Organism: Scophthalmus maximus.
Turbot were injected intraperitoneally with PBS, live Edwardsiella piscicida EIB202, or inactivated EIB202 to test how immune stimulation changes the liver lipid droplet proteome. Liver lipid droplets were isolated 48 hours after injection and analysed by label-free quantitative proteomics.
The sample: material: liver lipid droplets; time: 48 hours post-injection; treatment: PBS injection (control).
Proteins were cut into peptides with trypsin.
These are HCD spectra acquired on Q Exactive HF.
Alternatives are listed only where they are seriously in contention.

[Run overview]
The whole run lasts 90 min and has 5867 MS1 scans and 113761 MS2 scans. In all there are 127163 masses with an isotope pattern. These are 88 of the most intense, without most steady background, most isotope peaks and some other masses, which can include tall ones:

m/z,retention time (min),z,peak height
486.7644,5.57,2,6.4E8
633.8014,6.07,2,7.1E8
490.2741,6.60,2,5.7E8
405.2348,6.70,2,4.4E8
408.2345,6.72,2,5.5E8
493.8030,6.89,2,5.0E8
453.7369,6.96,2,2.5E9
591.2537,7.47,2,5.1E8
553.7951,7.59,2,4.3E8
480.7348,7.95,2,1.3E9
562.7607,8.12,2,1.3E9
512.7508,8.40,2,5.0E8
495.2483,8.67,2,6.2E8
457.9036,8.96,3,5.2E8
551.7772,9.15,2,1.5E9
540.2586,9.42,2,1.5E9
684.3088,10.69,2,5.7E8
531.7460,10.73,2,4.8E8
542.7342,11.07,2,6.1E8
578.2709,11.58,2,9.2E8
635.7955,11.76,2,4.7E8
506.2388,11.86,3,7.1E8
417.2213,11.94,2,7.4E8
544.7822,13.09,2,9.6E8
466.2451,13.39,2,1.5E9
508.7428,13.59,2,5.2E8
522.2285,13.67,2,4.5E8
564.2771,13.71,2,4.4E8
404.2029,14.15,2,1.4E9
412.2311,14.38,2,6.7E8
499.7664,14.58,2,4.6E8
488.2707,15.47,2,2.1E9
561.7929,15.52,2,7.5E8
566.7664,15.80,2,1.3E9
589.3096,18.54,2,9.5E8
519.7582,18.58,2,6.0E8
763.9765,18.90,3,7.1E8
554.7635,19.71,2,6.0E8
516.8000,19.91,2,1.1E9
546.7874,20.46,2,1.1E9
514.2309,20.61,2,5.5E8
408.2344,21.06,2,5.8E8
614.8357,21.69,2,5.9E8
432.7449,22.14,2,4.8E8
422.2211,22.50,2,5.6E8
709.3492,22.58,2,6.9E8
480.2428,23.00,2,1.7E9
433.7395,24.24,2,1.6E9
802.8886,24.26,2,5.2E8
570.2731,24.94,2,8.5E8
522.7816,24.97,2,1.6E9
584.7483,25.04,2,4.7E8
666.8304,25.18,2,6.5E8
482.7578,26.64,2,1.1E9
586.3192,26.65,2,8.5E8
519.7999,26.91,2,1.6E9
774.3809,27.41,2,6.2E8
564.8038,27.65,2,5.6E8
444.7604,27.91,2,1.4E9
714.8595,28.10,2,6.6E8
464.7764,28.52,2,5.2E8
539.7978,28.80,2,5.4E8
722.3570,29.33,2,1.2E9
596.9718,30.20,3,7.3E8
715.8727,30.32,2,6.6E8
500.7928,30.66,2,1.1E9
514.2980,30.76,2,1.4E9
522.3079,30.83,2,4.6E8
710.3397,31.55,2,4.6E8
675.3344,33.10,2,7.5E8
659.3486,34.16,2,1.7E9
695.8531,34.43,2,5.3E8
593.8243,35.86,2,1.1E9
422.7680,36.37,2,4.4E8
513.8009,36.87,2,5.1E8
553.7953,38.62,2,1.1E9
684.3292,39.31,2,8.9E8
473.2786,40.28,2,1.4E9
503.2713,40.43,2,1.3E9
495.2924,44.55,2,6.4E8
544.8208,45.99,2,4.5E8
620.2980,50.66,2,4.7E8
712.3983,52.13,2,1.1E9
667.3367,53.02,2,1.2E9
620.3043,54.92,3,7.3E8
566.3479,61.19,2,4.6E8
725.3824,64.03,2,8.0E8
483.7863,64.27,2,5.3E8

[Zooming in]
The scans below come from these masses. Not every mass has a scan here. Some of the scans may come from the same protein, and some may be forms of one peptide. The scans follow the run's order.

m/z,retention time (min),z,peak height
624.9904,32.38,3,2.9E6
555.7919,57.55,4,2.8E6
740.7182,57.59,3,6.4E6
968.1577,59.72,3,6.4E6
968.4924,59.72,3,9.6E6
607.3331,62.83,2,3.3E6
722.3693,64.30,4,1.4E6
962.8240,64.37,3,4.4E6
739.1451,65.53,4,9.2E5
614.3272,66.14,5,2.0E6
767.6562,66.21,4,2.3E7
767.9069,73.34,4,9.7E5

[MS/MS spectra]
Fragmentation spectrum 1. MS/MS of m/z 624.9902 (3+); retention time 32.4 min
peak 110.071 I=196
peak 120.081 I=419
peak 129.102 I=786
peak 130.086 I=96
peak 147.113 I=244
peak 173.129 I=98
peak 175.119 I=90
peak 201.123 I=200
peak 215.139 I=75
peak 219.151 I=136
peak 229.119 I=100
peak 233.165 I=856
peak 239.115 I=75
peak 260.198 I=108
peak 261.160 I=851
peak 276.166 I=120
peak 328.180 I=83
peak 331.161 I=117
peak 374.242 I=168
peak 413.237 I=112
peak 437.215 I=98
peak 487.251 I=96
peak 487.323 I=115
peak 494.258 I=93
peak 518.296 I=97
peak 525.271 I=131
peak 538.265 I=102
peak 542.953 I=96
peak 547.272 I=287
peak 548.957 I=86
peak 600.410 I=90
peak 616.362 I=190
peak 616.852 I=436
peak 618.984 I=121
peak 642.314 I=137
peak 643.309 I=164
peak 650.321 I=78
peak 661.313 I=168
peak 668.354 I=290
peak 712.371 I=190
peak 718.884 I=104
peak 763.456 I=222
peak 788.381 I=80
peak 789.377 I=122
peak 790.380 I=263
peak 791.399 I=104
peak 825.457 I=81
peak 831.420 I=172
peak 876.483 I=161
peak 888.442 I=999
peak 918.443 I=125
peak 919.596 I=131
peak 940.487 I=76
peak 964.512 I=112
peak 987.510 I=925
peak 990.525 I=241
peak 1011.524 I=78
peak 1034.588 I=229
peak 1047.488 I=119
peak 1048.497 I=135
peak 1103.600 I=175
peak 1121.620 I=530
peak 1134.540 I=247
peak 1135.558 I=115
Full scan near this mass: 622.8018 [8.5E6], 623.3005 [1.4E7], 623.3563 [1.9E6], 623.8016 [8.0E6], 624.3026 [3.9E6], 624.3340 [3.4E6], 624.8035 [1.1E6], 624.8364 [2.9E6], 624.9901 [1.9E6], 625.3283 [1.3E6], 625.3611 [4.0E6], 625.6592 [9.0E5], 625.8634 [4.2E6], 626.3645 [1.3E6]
Possible peptides: {"DIAHTPGVAADLGHIETR": 0.99}
Assignments:
m/z 668.35: y13^2+
m/z 201.12: a2
m/z 110.07: imm(H)
m/z 712.37: y6
m/z 1048.50: b11
m/z 618.98: precursor-H2O^3+
m/z 276.17: y2
m/z 413.24: y7^2+
m/z 718.88: y14^2+
m/z 791.40: b8
m/z 538.27: b5
m/z 229.12: b2
m/z 437.22: b4
m/z 518.30: y4
m/z 175.12: y1
m/z 548.96: y16^3+
m/z 328.18: y5^2+
m/z 825.46: y7
m/z 1011.52: y9
m/z 940.49: y8

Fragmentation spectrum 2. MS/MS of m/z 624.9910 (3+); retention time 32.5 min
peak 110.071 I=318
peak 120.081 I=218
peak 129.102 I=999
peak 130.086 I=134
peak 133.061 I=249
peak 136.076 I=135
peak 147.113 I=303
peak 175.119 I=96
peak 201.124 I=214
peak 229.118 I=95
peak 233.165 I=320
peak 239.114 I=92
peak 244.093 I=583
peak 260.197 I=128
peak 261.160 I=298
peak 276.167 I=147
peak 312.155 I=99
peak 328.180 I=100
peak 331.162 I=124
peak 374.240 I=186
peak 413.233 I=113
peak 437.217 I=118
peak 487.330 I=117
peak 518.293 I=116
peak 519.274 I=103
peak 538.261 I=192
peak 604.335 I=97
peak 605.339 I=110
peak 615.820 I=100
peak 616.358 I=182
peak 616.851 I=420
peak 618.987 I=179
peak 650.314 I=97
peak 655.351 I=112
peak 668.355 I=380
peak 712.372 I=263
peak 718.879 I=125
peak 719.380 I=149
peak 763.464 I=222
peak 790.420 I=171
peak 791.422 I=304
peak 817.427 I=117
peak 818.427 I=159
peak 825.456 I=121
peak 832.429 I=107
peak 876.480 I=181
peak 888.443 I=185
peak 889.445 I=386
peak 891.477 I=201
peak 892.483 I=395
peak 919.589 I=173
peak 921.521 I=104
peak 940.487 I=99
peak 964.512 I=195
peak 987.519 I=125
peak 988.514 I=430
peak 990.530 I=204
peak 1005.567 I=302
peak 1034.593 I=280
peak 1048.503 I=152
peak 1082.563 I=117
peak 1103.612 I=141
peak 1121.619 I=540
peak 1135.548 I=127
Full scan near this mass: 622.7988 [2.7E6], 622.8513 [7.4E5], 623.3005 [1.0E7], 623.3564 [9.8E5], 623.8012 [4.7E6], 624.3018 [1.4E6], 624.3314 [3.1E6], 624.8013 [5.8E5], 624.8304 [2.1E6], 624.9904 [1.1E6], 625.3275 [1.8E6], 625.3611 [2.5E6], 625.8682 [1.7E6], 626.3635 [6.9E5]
Same precursor as scan 1 and at about the same time. Shared peaks include scan 1's y4, y5^2+, y6, y7, y7^2+, y8, y13^2+ and y14^2+.
Possible peptides: {"DIAHTPGVAADLGHIETR": 0.99}
Assignments:
m/z 668.36: y13^2+
m/z 110.07: imm(H)
m/z 712.37: y6
m/z 201.12: a2
m/z 538.26: b5
m/z 618.99: precursor-H2O^3+
m/z 1048.50: b11
m/z 719.38: y14^2+ isotope
m/z 276.17: y2
m/z 718.88: y14^2+
m/z 825.46: y7
m/z 437.22: b4
m/z 1082.56: y10
m/z 518.29: y4
m/z 413.23: y7^2+
m/z 655.35: y5
m/z 328.18: y5^2+
m/z 940.49: y8
m/z 175.12: y1
m/z 229.12: b2

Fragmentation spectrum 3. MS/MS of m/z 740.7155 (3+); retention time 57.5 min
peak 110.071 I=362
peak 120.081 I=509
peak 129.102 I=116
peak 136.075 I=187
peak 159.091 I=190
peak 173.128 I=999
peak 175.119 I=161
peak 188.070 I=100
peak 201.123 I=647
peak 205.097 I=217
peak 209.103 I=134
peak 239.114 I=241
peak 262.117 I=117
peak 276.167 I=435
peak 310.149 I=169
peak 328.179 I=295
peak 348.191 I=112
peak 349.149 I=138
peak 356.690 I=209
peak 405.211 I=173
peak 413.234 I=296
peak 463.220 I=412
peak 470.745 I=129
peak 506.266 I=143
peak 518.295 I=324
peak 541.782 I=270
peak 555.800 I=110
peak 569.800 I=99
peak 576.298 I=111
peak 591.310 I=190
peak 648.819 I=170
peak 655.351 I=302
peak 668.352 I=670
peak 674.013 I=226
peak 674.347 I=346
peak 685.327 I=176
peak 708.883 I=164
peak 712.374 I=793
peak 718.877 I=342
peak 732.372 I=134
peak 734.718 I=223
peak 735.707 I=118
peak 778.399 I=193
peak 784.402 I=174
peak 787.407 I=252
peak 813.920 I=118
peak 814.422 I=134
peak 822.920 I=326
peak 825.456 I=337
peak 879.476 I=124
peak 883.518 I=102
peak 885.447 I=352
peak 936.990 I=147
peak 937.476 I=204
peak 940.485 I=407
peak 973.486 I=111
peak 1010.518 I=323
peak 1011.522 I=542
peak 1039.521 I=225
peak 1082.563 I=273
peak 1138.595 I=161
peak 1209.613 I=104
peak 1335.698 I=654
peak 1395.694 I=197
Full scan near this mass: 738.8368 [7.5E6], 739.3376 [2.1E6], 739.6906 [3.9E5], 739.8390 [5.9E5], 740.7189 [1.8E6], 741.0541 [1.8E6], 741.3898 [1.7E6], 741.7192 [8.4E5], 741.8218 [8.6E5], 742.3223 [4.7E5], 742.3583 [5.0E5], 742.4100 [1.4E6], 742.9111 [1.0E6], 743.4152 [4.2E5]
Relative to scan 2, this peptide measures about 347.17 Da heavier. Shared peaks include that scan's y5^2+, y6, y7, y7^2+, y8, y10, y13^2+ and y14^2+. Moved by the same mass: that scan's b2 to 576.30 (b5 here), b4 to 784.40 (b7 here), b5 to 885.45 (b8 here), b11 to 1395.69 (b14 here).
Possible peptides: {"SLFDIAHTPGVAADLGHIETR": 0.99}
Assignments:
m/z 173.13: a2
m/z 712.37: y6
m/z 668.35: y13^2+
m/z 1335.70: y13
m/z 201.12: b2
m/z 1011.52: y9
m/z 120.08: imm(F)
m/z 276.17: y2
m/z 463.22: b4
m/z 940.49: y8
m/z 110.07: imm(H)
m/z 885.45: b8
m/z 674.35: y19^3+ isotope
m/z 718.88: y14^2+
m/z 825.46: y7
m/z 822.92: y16^2+
m/z 518.30: y4
m/z 1010.52: y19^2+
m/z 655.35: y5
m/z 413.23: y7^2+
m/z 328.18: y5^2+
m/z 1082.56: y10
m/z 541.78: y10^2+
m/z 787.41: y15^2+
m/z 239.11: HT internal
m/z 674.01: y19^3+
m/z 1039.52: b10
m/z 734.72: precursor-H2O^3+
m/z 356.69: y6^2+
m/z 1395.69: b14
m/z 778.40: y15-H2O^2+
m/z 591.31: y11^2+
m/z 784.40: b7
m/z 405.21: y3
m/z 310.15: AHT internal
m/z 1138.60: b11
m/z 175.12: y1
m/z 936.99: y18^2+
m/z 506.27: y9^2+
m/z 814.42: y16-NH3^2+
m/z 209.10: AH internal
m/z 470.75: y8^2+
m/z 879.48: y17^2+
m/z 813.92: y16-H2O^2+
m/z 348.19: b3
m/z 576.30: b5
m/z 1209.61: b12
m/z 569.80: b11^2+

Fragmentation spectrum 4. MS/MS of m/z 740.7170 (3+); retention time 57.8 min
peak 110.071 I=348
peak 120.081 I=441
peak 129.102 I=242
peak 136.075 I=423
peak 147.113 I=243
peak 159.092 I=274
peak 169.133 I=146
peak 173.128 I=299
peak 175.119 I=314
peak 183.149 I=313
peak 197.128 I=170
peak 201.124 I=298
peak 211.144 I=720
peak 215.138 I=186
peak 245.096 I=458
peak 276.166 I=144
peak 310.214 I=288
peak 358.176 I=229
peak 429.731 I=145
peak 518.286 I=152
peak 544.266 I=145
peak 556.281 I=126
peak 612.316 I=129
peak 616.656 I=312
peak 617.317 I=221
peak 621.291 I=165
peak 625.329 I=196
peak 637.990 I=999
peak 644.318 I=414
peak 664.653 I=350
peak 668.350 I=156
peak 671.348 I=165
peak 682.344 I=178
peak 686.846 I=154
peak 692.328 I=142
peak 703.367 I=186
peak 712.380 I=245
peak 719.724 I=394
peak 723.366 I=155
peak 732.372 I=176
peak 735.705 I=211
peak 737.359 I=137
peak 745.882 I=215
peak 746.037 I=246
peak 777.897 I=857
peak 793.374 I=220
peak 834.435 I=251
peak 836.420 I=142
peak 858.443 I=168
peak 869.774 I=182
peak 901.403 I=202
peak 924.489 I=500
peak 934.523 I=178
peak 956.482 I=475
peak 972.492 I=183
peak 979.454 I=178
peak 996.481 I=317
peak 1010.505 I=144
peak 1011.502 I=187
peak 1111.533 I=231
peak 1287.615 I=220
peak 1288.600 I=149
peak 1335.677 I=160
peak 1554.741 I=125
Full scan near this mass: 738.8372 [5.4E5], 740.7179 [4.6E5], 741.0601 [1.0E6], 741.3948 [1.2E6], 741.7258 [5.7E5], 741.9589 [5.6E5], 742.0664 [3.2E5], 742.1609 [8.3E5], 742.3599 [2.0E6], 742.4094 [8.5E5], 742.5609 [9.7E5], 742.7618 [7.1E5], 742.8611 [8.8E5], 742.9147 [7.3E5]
Same precursor as scan 3 and at about the same time. The peaks in common include scan 3's y1, y2, y4, y6, y9, y13, y13^2+ and y19^2+.
Possible peptides: {"SLFDIAHTPGVAADLGHIETR": 0.60}
Assignments:
m/z 120.08: imm(F)
m/z 110.07: imm(H)
m/z 175.12: y1
m/z 173.13: a2
m/z 201.12: b2
m/z 712.38: y6
m/z 745.88: b15-H2O^2+
m/z 1011.50: y9
m/z 1335.68: y13
m/z 668.35: y13^2+
m/z 518.29: y4
m/z 276.17: y2
m/z 1010.51: y19^2+

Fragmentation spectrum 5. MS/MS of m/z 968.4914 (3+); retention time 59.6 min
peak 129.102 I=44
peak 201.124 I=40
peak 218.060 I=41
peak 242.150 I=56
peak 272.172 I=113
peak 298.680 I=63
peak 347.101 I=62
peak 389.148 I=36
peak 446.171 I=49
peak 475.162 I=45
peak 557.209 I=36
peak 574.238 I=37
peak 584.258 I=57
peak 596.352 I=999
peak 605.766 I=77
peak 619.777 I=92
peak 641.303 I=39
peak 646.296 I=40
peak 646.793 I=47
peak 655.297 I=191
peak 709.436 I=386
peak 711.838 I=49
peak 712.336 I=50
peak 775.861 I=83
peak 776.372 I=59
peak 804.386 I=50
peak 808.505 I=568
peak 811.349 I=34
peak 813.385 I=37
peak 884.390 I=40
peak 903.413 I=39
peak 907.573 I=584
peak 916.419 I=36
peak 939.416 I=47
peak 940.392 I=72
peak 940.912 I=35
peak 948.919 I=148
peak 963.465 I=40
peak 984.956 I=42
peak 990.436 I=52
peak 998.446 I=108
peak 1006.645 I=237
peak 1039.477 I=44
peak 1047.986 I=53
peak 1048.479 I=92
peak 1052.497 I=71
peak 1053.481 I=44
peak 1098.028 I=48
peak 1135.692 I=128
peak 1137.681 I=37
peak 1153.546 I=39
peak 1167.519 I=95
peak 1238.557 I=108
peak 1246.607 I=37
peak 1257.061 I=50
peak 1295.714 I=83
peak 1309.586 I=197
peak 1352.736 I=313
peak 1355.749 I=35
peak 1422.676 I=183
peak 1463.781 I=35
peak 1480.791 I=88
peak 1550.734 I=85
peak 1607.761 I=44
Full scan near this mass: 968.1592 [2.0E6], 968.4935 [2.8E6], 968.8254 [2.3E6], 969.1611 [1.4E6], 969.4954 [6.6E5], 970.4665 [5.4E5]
Possible peptides: {"VTGHM[Oxidation]GPDQLDAALQGC[Carbamidomethyl]EVVVIPAGVPR as its M+1 isotope": 0.95}
Assignments:
m/z 596.35: y6
m/z 907.57: y9
m/z 808.51: y8
m/z 709.44: y7
m/z 1352.74: y13
m/z 1006.65: y10
m/z 1309.59: b13
m/z 655.30: b13^2+
m/z 1422.68: b14
m/z 948.92: b18^2+
m/z 1135.69: y11
m/z 272.17: y2
m/z 1238.56: b12
m/z 998.45: b19^2+
m/z 1167.52: b11
m/z 1048.48: b20^2+ isotope
m/z 619.78: b12^2+
m/z 1480.79: y14
m/z 1550.73: b15
m/z 775.86: b15^2+
m/z 1295.71: y12
m/z 940.39: b18-NH3^2+
m/z 1052.50: b10
m/z 298.68: y6^2+
m/z 347.10: GC[Carbamidomethyl]E internal
m/z 584.26: b11^2+
m/z 242.15: QL internal
m/z 1047.99: b20^2+
m/z 804.39: b16^2+
m/z 712.34: b14^2+ isotope
m/z 711.84: b14^2+
m/z 446.17: GC[Carbamidomethyl]EV internal
m/z 939.42: b9
m/z 646.79: b13-NH3^2+
m/z 475.16: QGC[Carbamidomethyl]E internal
m/z 1039.48: b20-NH3^2+
m/z 1607.76: b16
m/z 218.06: GC[Carbamidomethyl] internal
m/z 646.30: b13-H2O^2+
m/z 201.12: b2
m/z 884.39: b17^2+
m/z 389.15: C[Carbamidomethyl]EV internal
m/z 1463.78: y14-NH3
m/z 811.35: b8

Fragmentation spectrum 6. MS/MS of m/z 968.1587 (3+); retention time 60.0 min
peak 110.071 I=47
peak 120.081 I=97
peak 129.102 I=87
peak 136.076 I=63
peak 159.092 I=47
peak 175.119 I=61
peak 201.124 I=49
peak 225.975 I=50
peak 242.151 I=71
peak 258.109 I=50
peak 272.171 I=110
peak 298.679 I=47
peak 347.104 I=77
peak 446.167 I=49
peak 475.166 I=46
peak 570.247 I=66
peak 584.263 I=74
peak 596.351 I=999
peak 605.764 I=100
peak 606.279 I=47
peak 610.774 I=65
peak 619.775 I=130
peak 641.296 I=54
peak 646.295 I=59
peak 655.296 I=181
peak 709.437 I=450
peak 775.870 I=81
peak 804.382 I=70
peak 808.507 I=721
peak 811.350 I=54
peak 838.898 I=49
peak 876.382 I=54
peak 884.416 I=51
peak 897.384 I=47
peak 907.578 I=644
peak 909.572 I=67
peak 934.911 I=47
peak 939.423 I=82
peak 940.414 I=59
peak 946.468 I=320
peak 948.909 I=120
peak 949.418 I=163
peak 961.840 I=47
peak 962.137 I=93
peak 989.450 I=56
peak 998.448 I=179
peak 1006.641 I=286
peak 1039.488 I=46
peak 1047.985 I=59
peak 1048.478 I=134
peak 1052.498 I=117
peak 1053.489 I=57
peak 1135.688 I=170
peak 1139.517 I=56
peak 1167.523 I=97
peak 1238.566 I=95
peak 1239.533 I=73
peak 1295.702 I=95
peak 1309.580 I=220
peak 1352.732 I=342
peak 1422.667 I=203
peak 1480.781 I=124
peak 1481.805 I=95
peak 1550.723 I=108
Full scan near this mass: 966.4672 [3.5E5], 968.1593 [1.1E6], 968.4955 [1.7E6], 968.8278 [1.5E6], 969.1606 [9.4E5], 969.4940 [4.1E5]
Possible peptides: {"VTGHM[Oxidation]GPDQLDAALQGC[Carbamidomethyl]EVVVIPAGVPR": 0.99}
Assignments:
m/z 596.35: y6
m/z 808.51: y8
m/z 907.58: y9
m/z 709.44: y7
m/z 1352.73: y13
m/z 1006.64: y10
m/z 1309.58: b13
m/z 1422.67: b14
m/z 655.30: b13^2+
m/z 998.45: b19^2+
m/z 1135.69: y11
m/z 949.42: b18^2+ isotope
m/z 1048.48: b20^2+ isotope
m/z 619.78: b12^2+
m/z 1480.78: y14
m/z 948.91: b18^2+
m/z 1052.50: b10
m/z 272.17: y2
m/z 1550.72: b15
m/z 1167.52: b11
m/z 1295.70: y12
m/z 1238.57: b12
m/z 962.14: precursor-H2O^3+
m/z 775.87: b15^2+
m/z 347.10: GC[Carbamidomethyl]E internal
m/z 584.26: b11^2+
m/z 242.15: QL internal
m/z 804.38: b16^2+
m/z 610.77: b12-H2O^2+
m/z 175.12: y1
m/z 1047.99: b20^2+
m/z 940.41: b18-NH3^2+
m/z 646.30: b13-H2O^2+
m/z 1139.52: a11
m/z 989.45: b19-H2O^2+
m/z 811.35: b8
m/z 258.11: DAA internal
m/z 201.12: b2
m/z 446.17: GC[Carbamidomethyl]EV internal
m/z 110.07: imm(H)
m/z 298.68: y6^2+
m/z 1039.49: b20-NH3^2+

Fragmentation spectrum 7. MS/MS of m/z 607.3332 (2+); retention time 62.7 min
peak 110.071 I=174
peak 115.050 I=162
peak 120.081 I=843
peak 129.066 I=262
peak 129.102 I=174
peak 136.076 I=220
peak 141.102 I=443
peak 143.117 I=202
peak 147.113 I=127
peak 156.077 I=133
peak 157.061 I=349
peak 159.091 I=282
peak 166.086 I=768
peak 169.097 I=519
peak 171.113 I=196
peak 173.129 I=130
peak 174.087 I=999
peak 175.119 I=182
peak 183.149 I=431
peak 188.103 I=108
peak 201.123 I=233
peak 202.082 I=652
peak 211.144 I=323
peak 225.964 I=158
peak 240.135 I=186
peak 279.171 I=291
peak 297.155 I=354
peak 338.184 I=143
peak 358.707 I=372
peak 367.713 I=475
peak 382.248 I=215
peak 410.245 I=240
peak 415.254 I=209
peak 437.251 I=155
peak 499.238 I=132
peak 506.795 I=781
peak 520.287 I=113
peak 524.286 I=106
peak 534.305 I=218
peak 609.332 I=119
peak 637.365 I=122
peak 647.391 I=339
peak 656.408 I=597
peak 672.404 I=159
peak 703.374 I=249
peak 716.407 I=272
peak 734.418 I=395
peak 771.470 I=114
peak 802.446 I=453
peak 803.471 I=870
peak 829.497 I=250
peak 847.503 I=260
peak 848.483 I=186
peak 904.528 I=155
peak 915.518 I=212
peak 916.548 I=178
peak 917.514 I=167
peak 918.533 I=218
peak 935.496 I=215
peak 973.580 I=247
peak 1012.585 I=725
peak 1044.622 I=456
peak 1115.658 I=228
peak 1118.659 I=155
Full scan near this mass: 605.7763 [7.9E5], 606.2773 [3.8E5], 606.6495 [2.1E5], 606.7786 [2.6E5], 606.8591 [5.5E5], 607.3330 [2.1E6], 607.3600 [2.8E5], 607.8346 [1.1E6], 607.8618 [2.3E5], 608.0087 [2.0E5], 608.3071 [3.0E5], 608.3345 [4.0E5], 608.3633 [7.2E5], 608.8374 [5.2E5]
Possible peptides: {"NSPLVSHLSLF": 0.99}
Assignments:
m/z 174.09: a2
m/z 120.08: imm(F)
m/z 506.80: y9^2+
m/z 166.09: y1
m/z 1012.59: y9
m/z 202.08: b2
m/z 802.45: y7
m/z 647.39: PLVSHL internal
m/z 279.17: y2
m/z 703.37: y6
m/z 534.31: PLVSH internal
m/z 935.50: b9
m/z 110.07: imm(H)
m/z 437.25: LVSH internal
m/z 338.18: SHL internal

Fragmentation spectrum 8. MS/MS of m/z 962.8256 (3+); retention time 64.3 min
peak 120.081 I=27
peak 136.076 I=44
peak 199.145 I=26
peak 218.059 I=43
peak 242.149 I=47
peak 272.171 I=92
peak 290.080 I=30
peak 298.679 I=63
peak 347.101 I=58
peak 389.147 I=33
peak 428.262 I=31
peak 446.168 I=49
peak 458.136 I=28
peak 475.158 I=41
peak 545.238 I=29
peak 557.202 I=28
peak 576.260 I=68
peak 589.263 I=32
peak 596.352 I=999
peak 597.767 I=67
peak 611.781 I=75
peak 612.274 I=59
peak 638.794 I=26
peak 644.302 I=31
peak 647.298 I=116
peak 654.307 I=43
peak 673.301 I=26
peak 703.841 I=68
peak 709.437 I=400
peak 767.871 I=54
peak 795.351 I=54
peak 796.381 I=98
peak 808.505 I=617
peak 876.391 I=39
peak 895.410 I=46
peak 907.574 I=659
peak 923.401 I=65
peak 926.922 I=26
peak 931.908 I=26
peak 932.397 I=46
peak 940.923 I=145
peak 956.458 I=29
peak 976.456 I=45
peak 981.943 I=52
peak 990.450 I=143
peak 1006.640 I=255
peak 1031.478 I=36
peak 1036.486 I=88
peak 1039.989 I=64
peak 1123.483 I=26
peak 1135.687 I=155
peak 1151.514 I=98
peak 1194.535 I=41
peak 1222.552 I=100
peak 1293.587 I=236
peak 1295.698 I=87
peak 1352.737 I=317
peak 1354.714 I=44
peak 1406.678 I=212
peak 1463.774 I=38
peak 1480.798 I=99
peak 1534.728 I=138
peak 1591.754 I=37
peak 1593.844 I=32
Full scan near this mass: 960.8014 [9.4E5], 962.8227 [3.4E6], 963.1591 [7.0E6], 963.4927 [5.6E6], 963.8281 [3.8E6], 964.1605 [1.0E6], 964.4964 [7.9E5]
Compared with scan 6, the neutral mass is about 16.00 Da lighter. The peaks in common include scan 6's y6^2+, y7, y8, y9, y10, y11, y13 and y14. Shifted by that mass, divided by the ion's charge: that scan's b8 to 795.35, b10 to 1036.49, b11 to 1151.51, b11^2+ to 576.26, b12 to 1222.55.
Possible peptides: {"VTGHMGPDQLDAALQGC[Carbamidomethyl]EVVVIPAGVPR": 0.99}
Assignments:
m/z 596.35: y6
m/z 907.57: y9
m/z 808.51: y8
m/z 709.44: y7
m/z 1352.74: y13
m/z 1006.64: y10
m/z 1293.59: b13
m/z 1406.68: b14
m/z 1135.69: y11
m/z 940.92: b18^2+
m/z 990.45: b19^2+
m/z 1534.73: b15
m/z 647.30: b13^2+
m/z 1222.55: b12
m/z 1480.80: y14
m/z 1151.51: b11
m/z 796.38: b16^2+
m/z 272.17: y2
m/z 1036.49: b10
m/z 611.78: b12^2+
m/z 576.26: b11^2+
m/z 703.84: b14^2+
m/z 923.40: b9
m/z 1039.99: b20^2+
m/z 298.68: y6^2+
m/z 347.10: GC[Carbamidomethyl]E internal
m/z 795.35: b8
m/z 767.87: b15^2+
m/z 981.94: b19-NH3^2+
m/z 446.17: GC[Carbamidomethyl]EV internal
m/z 242.15: QL internal
m/z 895.41: a9
m/z 932.40: b18-NH3^2+
m/z 218.06: GC[Carbamidomethyl] internal
m/z 475.16: QGC[Carbamidomethyl]E internal
m/z 876.39: b17^2+
m/z 1463.77: y14-NH3
m/z 1591.75: b16
m/z 1031.48: b20-NH3^2+
m/z 389.15: C[Carbamidomethyl]EV internal
m/z 428.26: y4
m/z 290.08: C[Carbamidomethyl]E internal
m/z 199.15: VV internal
m/z 931.91: b18-H2O^2+

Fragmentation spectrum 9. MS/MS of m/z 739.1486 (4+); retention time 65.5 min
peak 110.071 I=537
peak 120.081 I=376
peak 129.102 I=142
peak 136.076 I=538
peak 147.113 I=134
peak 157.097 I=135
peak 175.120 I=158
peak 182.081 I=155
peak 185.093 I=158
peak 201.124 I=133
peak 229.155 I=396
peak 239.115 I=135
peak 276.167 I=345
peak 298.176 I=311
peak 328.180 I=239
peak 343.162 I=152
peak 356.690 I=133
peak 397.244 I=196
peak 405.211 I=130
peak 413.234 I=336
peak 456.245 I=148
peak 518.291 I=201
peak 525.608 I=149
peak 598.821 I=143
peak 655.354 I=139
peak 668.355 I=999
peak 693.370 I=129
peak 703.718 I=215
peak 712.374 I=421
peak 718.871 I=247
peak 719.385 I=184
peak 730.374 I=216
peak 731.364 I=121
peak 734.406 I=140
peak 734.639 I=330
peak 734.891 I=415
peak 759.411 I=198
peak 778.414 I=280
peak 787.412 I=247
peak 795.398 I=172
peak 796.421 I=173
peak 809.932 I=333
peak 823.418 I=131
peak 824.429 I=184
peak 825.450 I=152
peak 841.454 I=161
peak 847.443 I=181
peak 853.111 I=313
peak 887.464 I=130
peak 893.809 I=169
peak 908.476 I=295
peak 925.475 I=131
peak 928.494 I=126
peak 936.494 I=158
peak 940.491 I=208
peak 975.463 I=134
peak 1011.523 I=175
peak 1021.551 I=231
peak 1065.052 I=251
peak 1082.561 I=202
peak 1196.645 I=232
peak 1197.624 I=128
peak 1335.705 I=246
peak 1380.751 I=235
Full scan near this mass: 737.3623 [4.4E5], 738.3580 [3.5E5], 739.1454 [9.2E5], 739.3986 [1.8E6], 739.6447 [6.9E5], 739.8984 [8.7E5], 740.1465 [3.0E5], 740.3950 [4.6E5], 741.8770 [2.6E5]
Compared with scan 3, the neutral mass is about 733.44 Da heavier. Shared peaks include that scan's y7^2+, y8, y9, y10, y13, y13^2+, y14^2+ and y15^2+. Shifted by that mass: scan 3's b4 to 1196.65 (b11 here).
Possible peptides: {"SPLVSHLSLFDIAHTPGVAADLGHIETR": 0.99}
Assignments:
m/z 668.36: y13^2+
m/z 110.07: imm(H)
m/z 712.37: y6
m/z 734.89: precursor-NH3^4+
m/z 120.08: imm(F)
m/z 276.17: y2
m/z 413.23: y7^2+
m/z 809.93: b15^2+
m/z 734.64: precursor-H2O^4+
m/z 853.11: y24^3+
m/z 298.18: b3
m/z 778.41: y22^3+
m/z 1065.05: b21^2+
m/z 718.87: y14^2+
m/z 787.41: y15^2+
m/z 1335.71: y13
m/z 328.18: y5^2+
m/z 1380.75: b13
m/z 1196.65: b11
m/z 940.49: y8
m/z 1082.56: y10
m/z 518.29: y4
m/z 759.41: b14^2+
m/z 397.24: b4
m/z 1011.52: y9
m/z 936.49: b18^2+
m/z 185.09: b2
m/z 175.12: y1
m/z 825.45: y7
m/z 598.82: b11^2+
m/z 655.35: y5
m/z 157.10: a2
m/z 239.12: HT internal
m/z 201.12: LS internal
m/z 356.69: y6^2+
m/z 405.21: y3

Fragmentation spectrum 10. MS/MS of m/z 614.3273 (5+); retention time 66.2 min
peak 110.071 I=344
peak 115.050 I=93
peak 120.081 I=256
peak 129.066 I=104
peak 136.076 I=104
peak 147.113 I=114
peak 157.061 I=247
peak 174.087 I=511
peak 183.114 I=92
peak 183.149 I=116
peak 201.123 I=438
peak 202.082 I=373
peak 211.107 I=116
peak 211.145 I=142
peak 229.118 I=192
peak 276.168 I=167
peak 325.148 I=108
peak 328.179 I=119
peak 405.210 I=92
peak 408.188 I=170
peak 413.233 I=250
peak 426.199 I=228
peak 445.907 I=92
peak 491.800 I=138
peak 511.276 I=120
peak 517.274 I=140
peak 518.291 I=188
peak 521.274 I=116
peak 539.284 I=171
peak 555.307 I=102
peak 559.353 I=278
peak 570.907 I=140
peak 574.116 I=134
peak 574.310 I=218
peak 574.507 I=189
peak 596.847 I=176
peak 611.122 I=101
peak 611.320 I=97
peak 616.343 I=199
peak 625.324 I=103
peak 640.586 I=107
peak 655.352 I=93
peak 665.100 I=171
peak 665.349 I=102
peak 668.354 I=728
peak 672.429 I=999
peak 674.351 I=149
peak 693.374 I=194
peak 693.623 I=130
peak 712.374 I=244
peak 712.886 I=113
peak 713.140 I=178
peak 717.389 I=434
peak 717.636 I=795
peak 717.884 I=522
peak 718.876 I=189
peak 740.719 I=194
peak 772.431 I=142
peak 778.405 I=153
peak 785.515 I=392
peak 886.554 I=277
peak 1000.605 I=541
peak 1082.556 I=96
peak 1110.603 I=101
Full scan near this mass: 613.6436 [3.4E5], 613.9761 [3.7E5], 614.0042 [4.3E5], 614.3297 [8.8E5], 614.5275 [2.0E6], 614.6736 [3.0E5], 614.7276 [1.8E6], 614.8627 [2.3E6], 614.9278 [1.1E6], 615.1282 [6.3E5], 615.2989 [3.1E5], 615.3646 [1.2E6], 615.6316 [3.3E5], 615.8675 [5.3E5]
Compared with scan 9, the neutral mass is about 114.03 Da heavier. Recurring here: scan 9's y5, y5^2+, y6, y7^2+, y10, y13^2+, y14^2+ and y22^3+.
Possible peptides: {"NSPLVSHLSLFDIAHTPGVAADLGHIETR": 0.90}
Assignments:
m/z 668.35: y13^2+
m/z 174.09: a2
m/z 202.08: b2
m/z 110.07: imm(H)
m/z 120.08: imm(F)
m/z 413.23: y7^2+
m/z 712.37: y6
m/z 740.72: y21^3+
m/z 718.88: y14^2+
m/z 518.29: y4
m/z 276.17: y2
m/z 778.41: y22^3+
m/z 328.18: y5^2+
m/z 611.32: y12-NH3^2+
m/z 1082.56: y10
m/z 655.35: y5
m/z 405.21: y3
m/z 445.91: y13^3+

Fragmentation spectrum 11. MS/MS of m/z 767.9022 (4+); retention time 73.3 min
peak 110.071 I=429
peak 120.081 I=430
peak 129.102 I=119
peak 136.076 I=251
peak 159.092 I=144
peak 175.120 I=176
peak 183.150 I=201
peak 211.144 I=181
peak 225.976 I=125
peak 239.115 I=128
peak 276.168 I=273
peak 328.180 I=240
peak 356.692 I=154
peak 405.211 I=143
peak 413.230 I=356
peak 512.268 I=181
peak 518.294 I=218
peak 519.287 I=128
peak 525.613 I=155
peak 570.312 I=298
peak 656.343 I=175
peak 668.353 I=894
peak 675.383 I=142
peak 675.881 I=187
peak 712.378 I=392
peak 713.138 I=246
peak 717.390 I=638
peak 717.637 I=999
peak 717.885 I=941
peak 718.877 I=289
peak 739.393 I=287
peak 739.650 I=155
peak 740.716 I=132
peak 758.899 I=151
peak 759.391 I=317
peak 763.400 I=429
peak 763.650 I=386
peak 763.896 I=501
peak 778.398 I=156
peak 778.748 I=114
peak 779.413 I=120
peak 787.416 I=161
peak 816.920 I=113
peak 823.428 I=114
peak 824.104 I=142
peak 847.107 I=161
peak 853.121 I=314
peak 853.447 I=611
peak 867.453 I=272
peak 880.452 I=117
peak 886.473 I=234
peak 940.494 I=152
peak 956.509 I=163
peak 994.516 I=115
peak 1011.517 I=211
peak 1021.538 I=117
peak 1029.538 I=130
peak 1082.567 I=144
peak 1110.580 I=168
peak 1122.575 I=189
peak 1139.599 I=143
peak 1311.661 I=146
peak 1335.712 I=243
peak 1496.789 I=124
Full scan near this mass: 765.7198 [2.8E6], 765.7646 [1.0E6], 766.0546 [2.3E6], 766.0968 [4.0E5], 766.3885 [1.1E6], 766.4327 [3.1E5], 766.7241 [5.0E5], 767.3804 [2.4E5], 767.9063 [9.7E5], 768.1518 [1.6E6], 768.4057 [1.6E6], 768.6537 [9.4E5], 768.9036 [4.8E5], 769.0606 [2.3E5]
Against scan 10, the neutral mass is about 0.98 Da heavier. Shared peaks include scan 10's y5^2+, y6, y7^2+, y10, y13^2+, y14^2+, y21^3+ and y22^3+.
Possible peptides: {"N[Deamidated]SPLVSHLSLFDIAHTPGVAADLGHIETR": 0.90}
Assignments:
m/z 717.64: y27^4+ isotope
m/z 717.89: y27^4+ 2nd isotope
m/z 668.35: y13^2+
m/z 717.39: y27^4+
m/z 853.45: y24^3+ isotope
m/z 763.90: precursor-NH3^4+ isotope
m/z 120.08: imm(F)
m/z 763.40: precursor-H2O^4+
m/z 110.07: imm(H)
m/z 712.38: y6
m/z 763.65: precursor-NH3^4+
m/z 413.23: y7^2+
m/z 853.12: y24^3+
m/z 718.88: y14^2+
m/z 739.39: b14-H2O^2+
m/z 276.17: y2
m/z 867.45: b16^2+
m/z 1335.71: y13
m/z 328.18: y5^2+
m/z 518.29: y4
m/z 1011.52: y9
m/z 183.15: PL-CO internal
m/z 1122.58: b22^2+
m/z 211.14: PL internal
m/z 512.27: b5
m/z 175.12: y1
m/z 656.34: b12^2+
m/z 1110.58: y21^2+
m/z 787.42: y15^2+
m/z 778.40: y22^3+
m/z 356.69: y6^2+
m/z 940.49: y8
m/z 1311.66: b12
m/z 1082.57: y10
m/z 405.21: y3
m/z 824.10: y23^3+
m/z 740.72: y21^3+
m/z 1029.54: b20^2+
m/z 239.12: HT internal
m/z 816.92: b15^2+

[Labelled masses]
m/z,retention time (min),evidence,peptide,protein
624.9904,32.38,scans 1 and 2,DIAHTPGVAADLGHIETR,Malate dehydrogenase (A0A2U9AZG3)
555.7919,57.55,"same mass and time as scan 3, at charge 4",SLFDIAHTPGVAADLGHIETR,Malate dehydrogenase (A0A2U9AZG3)
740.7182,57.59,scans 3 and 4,SLFDIAHTPGVAADLGHIETR,Malate dehydrogenase (A0A2U9AZG3)
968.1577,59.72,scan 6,VTGHM[Oxidation]GPDQLDAALQGC[Carbamidomethyl]EVVVIPAGVPR,Malate dehydrogenase (A0A2U9AZG3)
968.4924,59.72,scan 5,VTGHM[Oxidation]GPDQLDAALQGC[Carbamidomethyl]EVVVIPAGVPR as its M+1 isotope,Malate dehydrogenase (A0A2U9AZG3)
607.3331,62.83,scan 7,NSPLVSHLSLF,Malate dehydrogenase (A0A2U9AZG3)
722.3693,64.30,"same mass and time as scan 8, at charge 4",VTGHMGPDQLDAALQGC[Carbamidomethyl]EVVVIPAGVPR,Malate dehydrogenase (A0A2U9AZG3)
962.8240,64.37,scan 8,VTGHMGPDQLDAALQGC[Carbamidomethyl]EVVVIPAGVPR,Malate dehydrogenase (A0A2U9AZG3)
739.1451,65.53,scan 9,SPLVSHLSLFDIAHTPGVAADLGHIETR,Malate dehydrogenase (A0A2U9AZG3)
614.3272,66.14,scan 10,NSPLVSHLSLFDIAHTPGVAADLGHIETR,Malate dehydrogenase (A0A2U9AZG3)
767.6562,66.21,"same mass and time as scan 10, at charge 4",NSPLVSHLSLFDIAHTPGVAADLGHIETR,Malate dehydrogenase (A0A2U9AZG3)
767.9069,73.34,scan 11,N[Deamidated]SPLVSHLSLFDIAHTPGVAADLGHIETR,Malate dehydrogenase (A0A2U9AZG3)

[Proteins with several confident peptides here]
- Scans 1, 2, 3, 5, 6, 7, 8, 9, 10 and 11: 6 peptides of Malate dehydrogenase (F2P81_001675, A0A2U9AZG3). These scans cover residues 45-73 and 76-103 of its 337 residues. Scan 4 may belong here too.